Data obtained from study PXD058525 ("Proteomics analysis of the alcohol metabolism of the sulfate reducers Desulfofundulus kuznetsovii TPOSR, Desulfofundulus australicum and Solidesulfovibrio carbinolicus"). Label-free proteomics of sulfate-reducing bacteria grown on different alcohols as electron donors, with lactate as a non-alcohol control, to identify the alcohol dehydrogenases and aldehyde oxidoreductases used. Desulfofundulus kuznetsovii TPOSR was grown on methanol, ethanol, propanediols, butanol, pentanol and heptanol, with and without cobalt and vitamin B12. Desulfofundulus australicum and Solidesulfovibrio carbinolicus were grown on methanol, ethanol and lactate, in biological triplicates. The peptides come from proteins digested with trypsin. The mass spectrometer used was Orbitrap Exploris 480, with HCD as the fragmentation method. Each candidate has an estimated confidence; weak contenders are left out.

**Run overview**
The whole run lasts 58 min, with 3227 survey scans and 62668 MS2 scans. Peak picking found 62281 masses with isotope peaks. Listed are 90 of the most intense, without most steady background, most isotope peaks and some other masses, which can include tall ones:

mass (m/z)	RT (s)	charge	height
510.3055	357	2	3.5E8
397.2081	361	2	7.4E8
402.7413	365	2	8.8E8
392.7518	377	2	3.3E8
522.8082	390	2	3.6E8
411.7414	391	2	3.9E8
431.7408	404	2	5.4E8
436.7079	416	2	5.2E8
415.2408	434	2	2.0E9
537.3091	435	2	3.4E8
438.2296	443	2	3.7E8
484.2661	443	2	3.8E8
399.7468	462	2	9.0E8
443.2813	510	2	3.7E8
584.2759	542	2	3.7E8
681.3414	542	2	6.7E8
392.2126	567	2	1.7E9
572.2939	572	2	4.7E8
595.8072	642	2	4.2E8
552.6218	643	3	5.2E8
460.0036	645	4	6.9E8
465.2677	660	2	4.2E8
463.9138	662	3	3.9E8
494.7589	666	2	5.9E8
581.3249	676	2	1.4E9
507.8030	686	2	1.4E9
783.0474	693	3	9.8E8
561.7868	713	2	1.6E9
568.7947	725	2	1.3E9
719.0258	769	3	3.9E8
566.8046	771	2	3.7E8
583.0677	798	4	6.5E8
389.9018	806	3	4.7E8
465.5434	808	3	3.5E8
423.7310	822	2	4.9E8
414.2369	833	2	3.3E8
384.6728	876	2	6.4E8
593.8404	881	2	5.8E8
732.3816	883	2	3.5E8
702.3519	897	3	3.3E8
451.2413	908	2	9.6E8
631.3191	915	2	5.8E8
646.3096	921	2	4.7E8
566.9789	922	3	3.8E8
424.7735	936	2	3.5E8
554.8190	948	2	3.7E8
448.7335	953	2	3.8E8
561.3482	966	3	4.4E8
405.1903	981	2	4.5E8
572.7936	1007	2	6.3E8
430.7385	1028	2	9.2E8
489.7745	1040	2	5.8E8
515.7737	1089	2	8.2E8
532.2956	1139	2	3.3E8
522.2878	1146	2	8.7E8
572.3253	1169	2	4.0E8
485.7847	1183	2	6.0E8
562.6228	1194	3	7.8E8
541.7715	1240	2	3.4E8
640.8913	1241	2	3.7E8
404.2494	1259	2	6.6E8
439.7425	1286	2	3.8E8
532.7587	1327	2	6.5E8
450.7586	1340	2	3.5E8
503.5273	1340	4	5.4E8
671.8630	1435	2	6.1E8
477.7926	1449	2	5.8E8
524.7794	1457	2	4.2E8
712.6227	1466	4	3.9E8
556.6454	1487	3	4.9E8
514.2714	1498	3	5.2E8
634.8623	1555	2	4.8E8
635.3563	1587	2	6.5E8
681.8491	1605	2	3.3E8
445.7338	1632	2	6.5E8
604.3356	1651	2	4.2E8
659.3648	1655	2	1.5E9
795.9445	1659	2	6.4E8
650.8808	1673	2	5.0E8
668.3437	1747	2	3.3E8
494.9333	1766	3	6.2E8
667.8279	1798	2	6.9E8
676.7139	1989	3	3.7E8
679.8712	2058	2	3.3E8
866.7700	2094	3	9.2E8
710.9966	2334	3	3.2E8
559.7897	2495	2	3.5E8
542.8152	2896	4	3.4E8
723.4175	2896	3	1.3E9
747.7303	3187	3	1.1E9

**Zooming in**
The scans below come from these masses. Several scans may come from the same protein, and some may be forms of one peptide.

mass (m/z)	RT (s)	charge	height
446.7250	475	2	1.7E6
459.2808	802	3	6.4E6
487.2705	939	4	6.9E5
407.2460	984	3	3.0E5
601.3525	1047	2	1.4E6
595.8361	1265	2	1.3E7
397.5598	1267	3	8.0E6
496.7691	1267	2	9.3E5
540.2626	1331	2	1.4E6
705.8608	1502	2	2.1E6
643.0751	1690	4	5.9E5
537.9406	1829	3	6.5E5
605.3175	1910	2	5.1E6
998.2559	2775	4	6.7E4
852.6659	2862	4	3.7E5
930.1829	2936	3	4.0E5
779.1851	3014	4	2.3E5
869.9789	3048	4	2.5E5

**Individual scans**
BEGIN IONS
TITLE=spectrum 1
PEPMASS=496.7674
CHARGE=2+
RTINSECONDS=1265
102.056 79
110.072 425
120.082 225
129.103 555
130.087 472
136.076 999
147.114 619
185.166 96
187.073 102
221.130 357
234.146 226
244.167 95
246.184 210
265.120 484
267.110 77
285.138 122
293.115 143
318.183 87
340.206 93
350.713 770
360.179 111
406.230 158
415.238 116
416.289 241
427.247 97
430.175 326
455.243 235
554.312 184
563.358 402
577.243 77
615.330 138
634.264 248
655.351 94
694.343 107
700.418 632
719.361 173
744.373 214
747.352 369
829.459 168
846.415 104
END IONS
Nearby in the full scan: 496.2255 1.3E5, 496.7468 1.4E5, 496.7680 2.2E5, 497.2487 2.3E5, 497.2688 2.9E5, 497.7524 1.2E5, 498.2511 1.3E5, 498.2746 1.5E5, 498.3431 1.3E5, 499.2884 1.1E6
Peptide call: YEHFGIVK - secure
Peak labels:
E immonium	102.056
H immonium	110.072
F immonium	120.082
y1-H2O	129.103
y1-NH3	130.087
Y immonium	136.076
y1	147.114
y2	246.184
a2	265.120
int EH	267.110
int HF	285.138
b2	293.115
int FGI	318.183
y6^2	350.713
y7-H2O^2	406.230
y7^2	415.238
y4	416.289
b3	430.175
int HFGI	455.243
y5	563.358
b4	577.243
b5	634.264
y6	700.418
b6	747.352
y7	829.459
b7	846.415

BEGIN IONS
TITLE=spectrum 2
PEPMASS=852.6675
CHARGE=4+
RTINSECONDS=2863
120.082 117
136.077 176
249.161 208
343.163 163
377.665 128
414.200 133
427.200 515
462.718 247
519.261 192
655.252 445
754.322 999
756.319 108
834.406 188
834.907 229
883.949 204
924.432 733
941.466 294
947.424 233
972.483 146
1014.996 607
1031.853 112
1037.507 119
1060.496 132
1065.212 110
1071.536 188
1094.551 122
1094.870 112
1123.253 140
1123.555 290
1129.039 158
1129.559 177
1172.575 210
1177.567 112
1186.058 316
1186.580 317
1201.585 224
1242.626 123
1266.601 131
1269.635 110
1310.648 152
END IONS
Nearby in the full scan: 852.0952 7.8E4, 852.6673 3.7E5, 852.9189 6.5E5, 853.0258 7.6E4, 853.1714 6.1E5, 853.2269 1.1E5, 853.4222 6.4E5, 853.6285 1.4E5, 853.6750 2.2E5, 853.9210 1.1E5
Peptide call: HAEAMDVVAINDLFDVATNAHLLSYDTNYGK - probable
Peak labels:
F immonium	120.082
Y immonium	136.077
int IND	343.163
b7^2	377.665
int AIND	414.200
b8^2	427.200
b9^2	462.718
b10^2	519.261
b6	655.252
b7	754.322
y15^2	834.406
y15^2 M+1	834.907
y16^2	883.949
b9	924.432
y17^2	941.466
y8	947.424
y18^2	1014.996
b10	1037.507
y9	1060.496
y19^2	1071.536
y20^2	1129.039
y21-NH3^2	1177.567
y21^2	1186.058
y22^2	1242.626
b12	1266.601
y23-NH3^2	1269.635
y11	1310.648

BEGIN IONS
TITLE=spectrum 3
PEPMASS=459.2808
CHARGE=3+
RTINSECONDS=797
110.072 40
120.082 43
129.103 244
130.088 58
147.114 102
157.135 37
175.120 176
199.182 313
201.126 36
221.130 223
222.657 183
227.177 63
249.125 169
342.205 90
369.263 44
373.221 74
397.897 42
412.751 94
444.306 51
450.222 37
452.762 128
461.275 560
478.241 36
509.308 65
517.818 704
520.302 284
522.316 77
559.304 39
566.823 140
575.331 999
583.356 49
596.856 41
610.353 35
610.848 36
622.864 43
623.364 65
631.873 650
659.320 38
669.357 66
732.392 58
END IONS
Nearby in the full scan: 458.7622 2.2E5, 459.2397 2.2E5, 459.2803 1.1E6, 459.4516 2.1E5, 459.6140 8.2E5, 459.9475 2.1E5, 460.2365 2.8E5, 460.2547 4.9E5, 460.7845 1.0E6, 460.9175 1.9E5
Peptide call: ILDLPHKDLRR - secure
Peak labels:
H immonium	110.072
y1	175.120
a2	199.182
y3^2	222.657
b2	227.177
b3	342.205
y6^2	412.751
y3	444.306
y7-NH3^2	452.762
y7^2	461.275
int PHKD	478.241
y8-NH3^2	509.308
y8^2	517.818
y9-NH3^2	566.823
y9^2	575.331
y10-H2O^2	622.864
y10-NH3^2	623.364
y10^2	631.873

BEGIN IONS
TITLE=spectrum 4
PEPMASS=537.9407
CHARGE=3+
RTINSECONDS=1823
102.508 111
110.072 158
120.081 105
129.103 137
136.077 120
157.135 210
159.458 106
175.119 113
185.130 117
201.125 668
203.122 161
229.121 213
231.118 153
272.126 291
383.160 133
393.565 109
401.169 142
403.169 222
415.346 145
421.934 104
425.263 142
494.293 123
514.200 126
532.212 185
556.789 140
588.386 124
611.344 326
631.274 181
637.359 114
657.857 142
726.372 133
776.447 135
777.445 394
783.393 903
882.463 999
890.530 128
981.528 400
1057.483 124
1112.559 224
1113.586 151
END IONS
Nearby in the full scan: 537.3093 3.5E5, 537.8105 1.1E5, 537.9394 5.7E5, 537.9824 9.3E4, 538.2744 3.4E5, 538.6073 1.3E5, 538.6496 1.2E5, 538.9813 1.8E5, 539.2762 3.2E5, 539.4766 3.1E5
Peptide call: VEGDVMVVGDWHIR - secure
Peak labels:
H immonium	110.072
y1	175.119
a2	201.125
int VM-CO	203.122
b2	229.121
int VM	231.118
int GDV	272.126
b4-H2O	383.160
b4	401.169
int GDVM	403.169
y3	425.263
y9^2	556.789
y4	611.344
b6	631.274
y5	726.372
y6	783.393
y7	882.463
y8	981.528
y9	1112.559

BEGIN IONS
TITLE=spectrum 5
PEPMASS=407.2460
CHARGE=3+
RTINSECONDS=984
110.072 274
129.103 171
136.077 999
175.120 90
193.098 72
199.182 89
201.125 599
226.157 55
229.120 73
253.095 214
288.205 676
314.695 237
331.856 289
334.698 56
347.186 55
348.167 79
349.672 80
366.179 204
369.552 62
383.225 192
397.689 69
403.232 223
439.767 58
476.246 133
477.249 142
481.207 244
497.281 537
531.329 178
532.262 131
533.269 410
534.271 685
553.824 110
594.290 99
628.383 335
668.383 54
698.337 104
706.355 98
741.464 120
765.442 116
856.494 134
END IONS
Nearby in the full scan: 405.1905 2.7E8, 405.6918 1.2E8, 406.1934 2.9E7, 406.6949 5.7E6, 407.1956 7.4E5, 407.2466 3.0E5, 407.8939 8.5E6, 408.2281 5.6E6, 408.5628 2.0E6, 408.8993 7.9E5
Compared with scan 3, the neutral mass is about 156.10 Da lighter. Recurring here: that scan's y1. Moved by the same mass, divided by the ion's charge: that scan's y3 to 288.205 (y2 here), y6^2 to 334.698 (y5^2 here), y7^2 to 383.225 (y6^2 here), y8^2 to 439.767 (y7^2 here), y9^2 to 497.281 (y8^2 here).
Peptide call: ILDLPHKDLR - secure
Peak labels:
H immonium	110.072
y1	175.120
a2	199.182
y2	288.205
y8^3	331.856
y5^2	334.698
y9^3	369.552
y6^2	383.225
y3	403.232
y7^2	439.767
y8^2	497.281
y4	531.329
y9^2	553.824
y5	668.383
y6	765.442

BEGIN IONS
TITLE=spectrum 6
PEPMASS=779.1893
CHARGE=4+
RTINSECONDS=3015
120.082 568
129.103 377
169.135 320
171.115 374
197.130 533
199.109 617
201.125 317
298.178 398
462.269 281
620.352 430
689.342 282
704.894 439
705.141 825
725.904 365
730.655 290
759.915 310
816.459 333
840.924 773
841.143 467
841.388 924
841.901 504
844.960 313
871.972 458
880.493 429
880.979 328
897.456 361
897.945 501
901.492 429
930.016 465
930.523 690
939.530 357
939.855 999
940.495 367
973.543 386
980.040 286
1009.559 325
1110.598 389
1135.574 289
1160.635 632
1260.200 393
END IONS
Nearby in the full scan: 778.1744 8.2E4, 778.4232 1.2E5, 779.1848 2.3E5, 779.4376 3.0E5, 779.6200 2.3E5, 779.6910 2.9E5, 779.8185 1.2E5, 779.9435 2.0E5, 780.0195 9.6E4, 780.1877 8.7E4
Peptide call: VPTPTVSLVDFVVQLDKATTTDDLRAALK - probable
Peak labels:
F immonium	120.082
y1-H2O	129.103
a2	169.135
b2	197.130
b3	298.178
y17^3	620.352
y26^4	704.894
y26^4 M+1	705.141
y14^2	759.915
y15^2	816.459
y16-NH3^2	871.972
y16^2	880.493
y17^2	930.016
y17^2 M+1	930.523
y26^3	939.530
b10	1009.559
y20^2	1110.598
y23^2	1260.200

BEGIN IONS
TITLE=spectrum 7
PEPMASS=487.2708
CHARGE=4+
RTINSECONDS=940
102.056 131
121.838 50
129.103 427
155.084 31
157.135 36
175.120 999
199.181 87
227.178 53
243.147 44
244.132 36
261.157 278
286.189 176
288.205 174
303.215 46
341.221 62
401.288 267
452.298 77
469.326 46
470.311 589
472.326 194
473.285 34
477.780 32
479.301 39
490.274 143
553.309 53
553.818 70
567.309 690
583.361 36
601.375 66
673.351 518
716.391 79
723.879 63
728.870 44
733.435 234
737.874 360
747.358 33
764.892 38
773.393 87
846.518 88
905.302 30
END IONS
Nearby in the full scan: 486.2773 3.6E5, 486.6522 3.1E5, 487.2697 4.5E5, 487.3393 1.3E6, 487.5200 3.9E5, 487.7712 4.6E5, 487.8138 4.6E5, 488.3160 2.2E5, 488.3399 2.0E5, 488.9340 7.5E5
Peptide call: LTERPRPEPGPDEALIR - secure
Peak labels:
E immonium	102.056
int PG	155.084
y1	175.120
int LI-CO	199.181
int LI	227.178
y2	288.205
y3	401.288
y4	472.326
b8^2	490.274
b10^2	567.309
y5-H2O	583.361
y5	601.375
b12^2	673.351
y6	716.391
b13-H2O^2	728.870
b13^2	737.874
b14^2	773.393

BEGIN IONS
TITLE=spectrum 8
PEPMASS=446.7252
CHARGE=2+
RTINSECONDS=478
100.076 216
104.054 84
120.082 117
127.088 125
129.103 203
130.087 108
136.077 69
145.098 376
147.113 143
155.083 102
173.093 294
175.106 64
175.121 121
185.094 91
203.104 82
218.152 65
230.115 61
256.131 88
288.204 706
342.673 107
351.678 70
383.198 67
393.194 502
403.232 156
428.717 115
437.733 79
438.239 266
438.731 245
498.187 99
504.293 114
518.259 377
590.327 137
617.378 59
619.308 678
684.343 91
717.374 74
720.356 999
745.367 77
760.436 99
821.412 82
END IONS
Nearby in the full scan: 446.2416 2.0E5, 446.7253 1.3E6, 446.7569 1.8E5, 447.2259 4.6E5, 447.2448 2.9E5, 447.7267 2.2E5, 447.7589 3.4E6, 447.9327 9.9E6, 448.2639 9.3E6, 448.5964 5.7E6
Peptide call: ATTTDDLR - secure
Peak labels:
a2	145.098
b2-H2O	155.083
b2	173.093
y1	175.121
int TT-H2O	185.094
int TT	203.104
b3-H2O	256.131
y2	288.204
y6-H2O^2	351.678
y3	403.232
y4	518.259
y5	619.308
y6	720.356
y7	821.412

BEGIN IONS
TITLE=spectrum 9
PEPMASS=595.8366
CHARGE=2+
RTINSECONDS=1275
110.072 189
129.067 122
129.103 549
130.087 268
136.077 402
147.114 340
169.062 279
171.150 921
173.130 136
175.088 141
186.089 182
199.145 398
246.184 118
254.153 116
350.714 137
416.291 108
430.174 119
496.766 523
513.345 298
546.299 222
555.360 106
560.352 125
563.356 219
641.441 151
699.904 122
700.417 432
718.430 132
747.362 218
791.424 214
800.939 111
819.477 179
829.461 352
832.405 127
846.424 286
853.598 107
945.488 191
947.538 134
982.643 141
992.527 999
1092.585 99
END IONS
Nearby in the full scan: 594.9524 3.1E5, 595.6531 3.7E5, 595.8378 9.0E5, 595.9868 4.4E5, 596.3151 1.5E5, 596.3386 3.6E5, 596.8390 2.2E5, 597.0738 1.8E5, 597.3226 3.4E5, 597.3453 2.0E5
Compared with scan 1, the neutral mass is about 198.14 Da heavier. Recurring here: scan 1's y1, y2, y4, y5, y6, y6^2 and y7. Shifted by that mass: scan 1's b5 to 832.405 (b7 here), b6 to 945.488 (b8 here).
Peptide call: VVYEHFGIVK - secure
Peak labels:
H immonium	110.072
y1-H2O	129.103
y1-NH3	130.087
Y immonium	136.077
y1	147.114
a2	171.150
b2	199.145
y2	246.184
y6^2	350.714
y4	416.291
int YEH	430.174
y8^2	496.766
y9^2	546.299
y5	563.356
y6	700.417
y7	829.461
b7	832.405
b8	945.488
y8	992.527

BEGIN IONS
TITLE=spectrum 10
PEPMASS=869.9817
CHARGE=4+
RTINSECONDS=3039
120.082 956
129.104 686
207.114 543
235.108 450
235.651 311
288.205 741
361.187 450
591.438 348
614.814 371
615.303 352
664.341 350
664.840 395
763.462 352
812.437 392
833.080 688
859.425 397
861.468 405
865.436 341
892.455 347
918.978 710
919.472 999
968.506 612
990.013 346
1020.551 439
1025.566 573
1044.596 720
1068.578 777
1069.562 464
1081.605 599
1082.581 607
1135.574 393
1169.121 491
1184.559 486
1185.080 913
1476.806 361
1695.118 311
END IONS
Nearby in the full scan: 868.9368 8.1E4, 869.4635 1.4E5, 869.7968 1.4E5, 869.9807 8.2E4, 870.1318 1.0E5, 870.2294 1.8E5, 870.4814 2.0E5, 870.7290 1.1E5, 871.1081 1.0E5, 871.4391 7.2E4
Peptide call: FSGLSVRVPTPTVSLVDFVVQLDKATTTDDLR - probable
Peak labels:
F immonium	120.082
a2	207.114
b2	235.108
y2	288.205
y15^2	861.468
y8	892.455
y16^2	918.978
y16^2 M+1	919.472
y17^2	968.506
y9	1020.551
b29^3	1025.566
b10	1044.596
y19^2	1068.578
y30^3	1081.605
y10	1135.574

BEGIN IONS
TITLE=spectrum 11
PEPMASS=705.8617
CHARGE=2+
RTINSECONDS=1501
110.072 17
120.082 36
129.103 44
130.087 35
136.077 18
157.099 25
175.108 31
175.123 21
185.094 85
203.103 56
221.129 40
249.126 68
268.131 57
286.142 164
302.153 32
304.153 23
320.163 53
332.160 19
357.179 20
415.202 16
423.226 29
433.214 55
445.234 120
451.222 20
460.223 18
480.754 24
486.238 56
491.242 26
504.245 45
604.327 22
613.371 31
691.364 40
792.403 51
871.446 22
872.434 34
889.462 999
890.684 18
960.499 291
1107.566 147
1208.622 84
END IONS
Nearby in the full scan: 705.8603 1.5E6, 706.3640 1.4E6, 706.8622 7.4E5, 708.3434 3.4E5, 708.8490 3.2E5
Peptide call: TTTFAPTSLNMAR - secure
Peak labels:
F immonium	120.082
a2	175.108
b2-H2O	185.094
b2	203.103
int TF-CO	221.129
int TF	249.126
b3-H2O	286.142
int TFA-H2O	302.153
b3	304.153
int TFA	320.163
int APTS	357.179
a4	423.226
b4-H2O	433.214
y8^2	445.234
b4	451.222
y9^2	480.754
y4	491.242
b5-H2O	504.245
y5	604.327
y6	691.364
y7	792.403
y8-H2O	871.446
y8-NH3	872.434
y8	889.462
y9	960.499
y10	1107.566
y11	1208.622

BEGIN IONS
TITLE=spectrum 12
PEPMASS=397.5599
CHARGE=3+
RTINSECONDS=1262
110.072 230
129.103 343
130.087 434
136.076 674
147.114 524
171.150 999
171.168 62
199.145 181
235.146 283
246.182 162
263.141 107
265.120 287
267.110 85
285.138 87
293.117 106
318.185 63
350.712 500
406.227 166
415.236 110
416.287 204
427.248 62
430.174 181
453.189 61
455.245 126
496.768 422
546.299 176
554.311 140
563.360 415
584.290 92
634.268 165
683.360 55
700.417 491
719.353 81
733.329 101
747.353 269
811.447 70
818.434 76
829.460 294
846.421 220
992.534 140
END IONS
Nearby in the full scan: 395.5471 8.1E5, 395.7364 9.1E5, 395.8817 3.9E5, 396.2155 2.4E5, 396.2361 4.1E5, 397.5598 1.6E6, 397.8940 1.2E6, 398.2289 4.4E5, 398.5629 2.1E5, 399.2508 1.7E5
Same neutral mass as scan 9, at another charge and at about the same time. The peaks in common include scan 9's y4, y5, y6, y6^2, y7, y8, y8^2 and y9^2.
Peptide call: VVYEHFGIVK - secure
Peak labels:
H immonium	110.072
y1-H2O	129.103
y1-NH3	130.087
Y immonium	136.076
y1	147.114
a2	171.150
b2	199.145
int VY-CO	235.146
y2	246.182
int VY	263.141
int EH	267.110
int HF	285.138
int FGI	318.185
y6^2	350.712
y7-H2O^2	406.227
y7^2	415.236
y4	416.287
int YEH	430.174
int HFGI	455.245
y8^2	496.768
y9^2	546.299
y5	563.360
y6	700.417
y7-H2O	811.447
y7	829.460
y8	992.534

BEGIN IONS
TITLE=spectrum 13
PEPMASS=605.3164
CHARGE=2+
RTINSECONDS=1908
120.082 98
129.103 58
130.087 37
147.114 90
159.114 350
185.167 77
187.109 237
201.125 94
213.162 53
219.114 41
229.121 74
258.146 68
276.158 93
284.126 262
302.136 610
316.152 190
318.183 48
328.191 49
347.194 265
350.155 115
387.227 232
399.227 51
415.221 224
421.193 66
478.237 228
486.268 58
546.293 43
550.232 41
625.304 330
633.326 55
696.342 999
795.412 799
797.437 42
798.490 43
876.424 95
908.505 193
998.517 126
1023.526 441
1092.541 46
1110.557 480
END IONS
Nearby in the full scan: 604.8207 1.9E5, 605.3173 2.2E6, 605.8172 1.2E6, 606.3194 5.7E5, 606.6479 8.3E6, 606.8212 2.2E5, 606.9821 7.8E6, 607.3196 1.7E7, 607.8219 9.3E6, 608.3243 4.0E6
Peptide call: VSDLVAFMAEK - secure
Peak labels:
F immonium	120.082
y1-H2O	129.103
y1-NH3	130.087
y1	147.114
a2	159.114
int LV-CO	185.167
b2	187.109
int DL-CO	201.125
int LV	213.162
int AF	219.114
int DL	229.121
y2-H2O	258.146
y2	276.158
b3-H2O	284.126
b3	302.136
int SDL	316.152
int VAF	318.183
int DLV	328.191
y3	347.194
int AFM	350.155
a4	387.227
int DLVA	399.227
b4	415.221
int AFMA	421.193
y4	478.237
y5	625.304
y6	696.342
y7	795.412
y8	908.505
y9	1023.526
y10-H2O	1092.541
y10	1110.557

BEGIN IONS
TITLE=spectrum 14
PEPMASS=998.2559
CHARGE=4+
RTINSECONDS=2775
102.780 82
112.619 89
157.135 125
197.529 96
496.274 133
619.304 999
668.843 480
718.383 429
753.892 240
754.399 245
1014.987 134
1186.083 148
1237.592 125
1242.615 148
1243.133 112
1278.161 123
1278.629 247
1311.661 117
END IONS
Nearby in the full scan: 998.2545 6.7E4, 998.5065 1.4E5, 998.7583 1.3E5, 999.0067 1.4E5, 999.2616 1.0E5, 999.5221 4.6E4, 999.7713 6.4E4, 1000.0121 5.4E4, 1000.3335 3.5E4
Compared with scan 2, this peptide measures about 582.35 Da heavier. Recurring here: that scan's y18^2, y21^2 and y22^2. Moved by the same mass, divided by the ion's charge: that scan's b6 to 1237.592 (b11 here), b7^2 to 668.843 (b12^2 here), b8^2 to 718.383 (b13^2 here), b9^2 to 753.892 (b14^2 here).
Peptide call: AILERHAEAMDVVAINDLFDVATNAHLLSYDTNYGK - uncertain
Peak labels:
a2	157.135
b9^2	496.274
b11^2	619.304
b12^2	668.843
b13^2	718.383
b14^2	753.892
b14^2 M+1	754.399
y18^2	1014.987
y21^2	1186.083
b11	1237.592
y22^2	1242.615

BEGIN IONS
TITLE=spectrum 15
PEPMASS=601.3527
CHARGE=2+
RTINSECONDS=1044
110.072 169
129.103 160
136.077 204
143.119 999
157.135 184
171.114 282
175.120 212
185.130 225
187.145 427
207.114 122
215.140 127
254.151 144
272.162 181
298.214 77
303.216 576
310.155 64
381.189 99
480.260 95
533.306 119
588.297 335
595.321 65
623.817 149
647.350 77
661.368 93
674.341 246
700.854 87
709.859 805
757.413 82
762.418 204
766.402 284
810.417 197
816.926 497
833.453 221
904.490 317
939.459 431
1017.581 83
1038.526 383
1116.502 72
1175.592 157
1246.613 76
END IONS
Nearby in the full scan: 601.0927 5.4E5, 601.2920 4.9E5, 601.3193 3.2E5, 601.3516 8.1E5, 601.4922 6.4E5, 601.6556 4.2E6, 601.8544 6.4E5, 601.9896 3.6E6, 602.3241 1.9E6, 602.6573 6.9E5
Peptide call: LAIAATQGVTTR - secure
Peak labels:
a2	157.135
y1	175.120
b2	185.130
b3	298.214
y5	533.306
y6	661.368
y7	762.418
y8	833.453
y9	904.490
y10	1017.581
Probable co-eluting peptide: GITIATAHVEYQTDKR/3 at m/z 601.65, with b2 171.114, b3 272.162, y2 303.216, y5 647.350, y6 810.417, y7 939.459, y8 1038.526, y9 1175.592

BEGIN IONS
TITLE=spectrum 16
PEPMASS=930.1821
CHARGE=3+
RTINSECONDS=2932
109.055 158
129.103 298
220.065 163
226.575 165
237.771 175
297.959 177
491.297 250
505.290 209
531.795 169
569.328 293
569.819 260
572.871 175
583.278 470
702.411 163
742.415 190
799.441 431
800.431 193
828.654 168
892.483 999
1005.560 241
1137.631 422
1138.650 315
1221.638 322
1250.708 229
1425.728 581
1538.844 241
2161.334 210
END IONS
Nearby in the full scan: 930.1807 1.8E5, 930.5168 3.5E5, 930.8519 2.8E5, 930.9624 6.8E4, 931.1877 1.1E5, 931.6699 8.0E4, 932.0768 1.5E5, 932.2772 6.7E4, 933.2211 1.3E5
Peptide call: AALKTAADGPLAGILGFSELPLVSSDFK - probable
Peak labels:
y1-H2O	129.103
b11^2	505.290
b12-H2O^2	531.795
b13^2	569.328
y5	583.278
b16-NH3^2	702.411
b8	742.415
b9	799.441
y8	892.483
y9	1005.560
b13	1137.631
b24-NH3^2	1138.650
y11	1221.638
b14	1250.708
y13	1425.728
y14	1538.844

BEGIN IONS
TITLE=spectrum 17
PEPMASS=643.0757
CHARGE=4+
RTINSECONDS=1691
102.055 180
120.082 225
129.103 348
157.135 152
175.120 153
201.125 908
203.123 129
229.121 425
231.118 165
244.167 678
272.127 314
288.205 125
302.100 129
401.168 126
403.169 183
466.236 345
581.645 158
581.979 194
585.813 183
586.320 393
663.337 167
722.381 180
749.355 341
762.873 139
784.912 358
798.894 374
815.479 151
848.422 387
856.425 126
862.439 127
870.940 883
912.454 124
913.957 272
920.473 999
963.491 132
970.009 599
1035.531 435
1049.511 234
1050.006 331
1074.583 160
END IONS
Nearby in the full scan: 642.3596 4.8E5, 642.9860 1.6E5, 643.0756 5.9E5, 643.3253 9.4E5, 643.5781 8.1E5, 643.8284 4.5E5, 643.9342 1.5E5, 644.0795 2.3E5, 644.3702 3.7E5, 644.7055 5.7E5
Compared with scan 4, the neutral mass is about 957.47 Da heavier. The peaks in common include scan 4's b2 and b4. Moved by the same mass, divided by the ion's charge: scan 4's y9^2 to 1035.531 (y17^2 here).
Peptide call: VEGDVMVVGDWHIRNFAERDPK - probable
Peak labels:
E immonium	102.055
F immonium	120.082
y1-H2O	129.103
a2	201.125
int VM-CO	203.123
b2	229.121
int VM	231.118
y2	244.167
int GDV	272.127
int EGD	302.100
b4	401.168
int GDVM	403.169
y12^2	784.912
y7	862.439
y14^2	870.940
y15^2	920.473
b17^2	963.491
y16^2	970.009
y17^2	1035.531

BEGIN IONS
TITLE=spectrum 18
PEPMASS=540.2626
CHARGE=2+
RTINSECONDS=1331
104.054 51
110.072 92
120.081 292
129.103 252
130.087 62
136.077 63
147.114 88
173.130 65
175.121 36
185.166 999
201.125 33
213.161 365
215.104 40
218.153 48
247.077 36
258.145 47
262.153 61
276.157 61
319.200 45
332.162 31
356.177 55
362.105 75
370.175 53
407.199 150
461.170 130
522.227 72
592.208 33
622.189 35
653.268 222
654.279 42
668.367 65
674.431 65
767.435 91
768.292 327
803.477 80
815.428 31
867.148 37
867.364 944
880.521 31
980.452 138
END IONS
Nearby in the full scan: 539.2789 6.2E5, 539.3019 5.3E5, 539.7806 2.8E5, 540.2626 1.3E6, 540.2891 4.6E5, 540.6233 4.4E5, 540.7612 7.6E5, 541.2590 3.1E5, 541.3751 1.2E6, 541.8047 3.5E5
Peptide call: VIVDMDMEK - secure
Peak labels:
M immonium	104.054
y1-H2O	129.103
y1-NH3	130.087
y1	147.114
a2	185.166
b2	213.161
int VD	215.104
int DM	247.077
y2-H2O	258.145
y2	276.157
int DMD	362.105
y3	407.199
int VDMD	461.170
y4	522.227
y5	653.268
y6	768.292
y7	867.364
y8	980.452

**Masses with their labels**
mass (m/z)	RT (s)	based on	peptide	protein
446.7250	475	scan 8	ATTTDDLR	gap
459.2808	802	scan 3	ILDLPHKDLRR	gap
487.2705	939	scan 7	LTERPRPEPGPDEALIR	Dehydrogenase (A0A4P6HR96)
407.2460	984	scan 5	ILDLPHKDLR	gap
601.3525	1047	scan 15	LAIAATQGVTTR	Dehydrogenase (A0A4P6HR96)
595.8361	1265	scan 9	VVYEHFGIVK	gap
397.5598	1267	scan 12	VVYEHFGIVK	gap
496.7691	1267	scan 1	YEHFGIVK	gap
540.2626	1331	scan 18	VIVDMDMEK	Dehydrogenase (A0A4P6HR96)
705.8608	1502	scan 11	TTTFAPTSLNMAR	Dehydrogenase (A0A4P6HR96)
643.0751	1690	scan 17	VEGDVMVVGDWHIRNFAERDPK	gap
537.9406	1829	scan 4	VEGDVMVVGDWHIR	gap
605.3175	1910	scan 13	VSDLVAFMAEK	gap
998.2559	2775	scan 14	AILERHAEAMDVVAINDLFDVATNAHLLSYDTNYGK (uncertain)	gap, if the peptide is right
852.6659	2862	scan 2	HAEAMDVVAINDLFDVATNAHLLSYDTNYGK	gap
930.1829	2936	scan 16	AALKTAADGPLAGILGFSELPLVSSDFK	gap
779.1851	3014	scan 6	VPTPTVSLVDFVVQLDKATTTDDLRAALK	gap
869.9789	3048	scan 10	FSGLSVRVPTPTVSLVDFVVQLDKATTTDDLR	gap

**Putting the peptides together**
- Scans 1, 2, 3, 4, 5, 6, 8, 9, 10, 12, 13, 16 and 17: 12 peptides of Glyceraldehyde-3-phosphate dehydrogenase (gap, A0A4P6HN12, Solidesulfovibrio carbinolicus). These scans cover residues 26-56, 63-84, 166-175, 190-200, 230-289 and 326-336 of its 338 residues. Scan 14 may belong here too.
- Scans 7, 11, 15 and 18: 4 peptides of Dehydrogenase (C3Y92_11375, A0A4P6HR96, Solidesulfovibrio carbinolicus). These scans cover residues 13-29, 192-203, 252-264 and 322-330 of its 338 residues.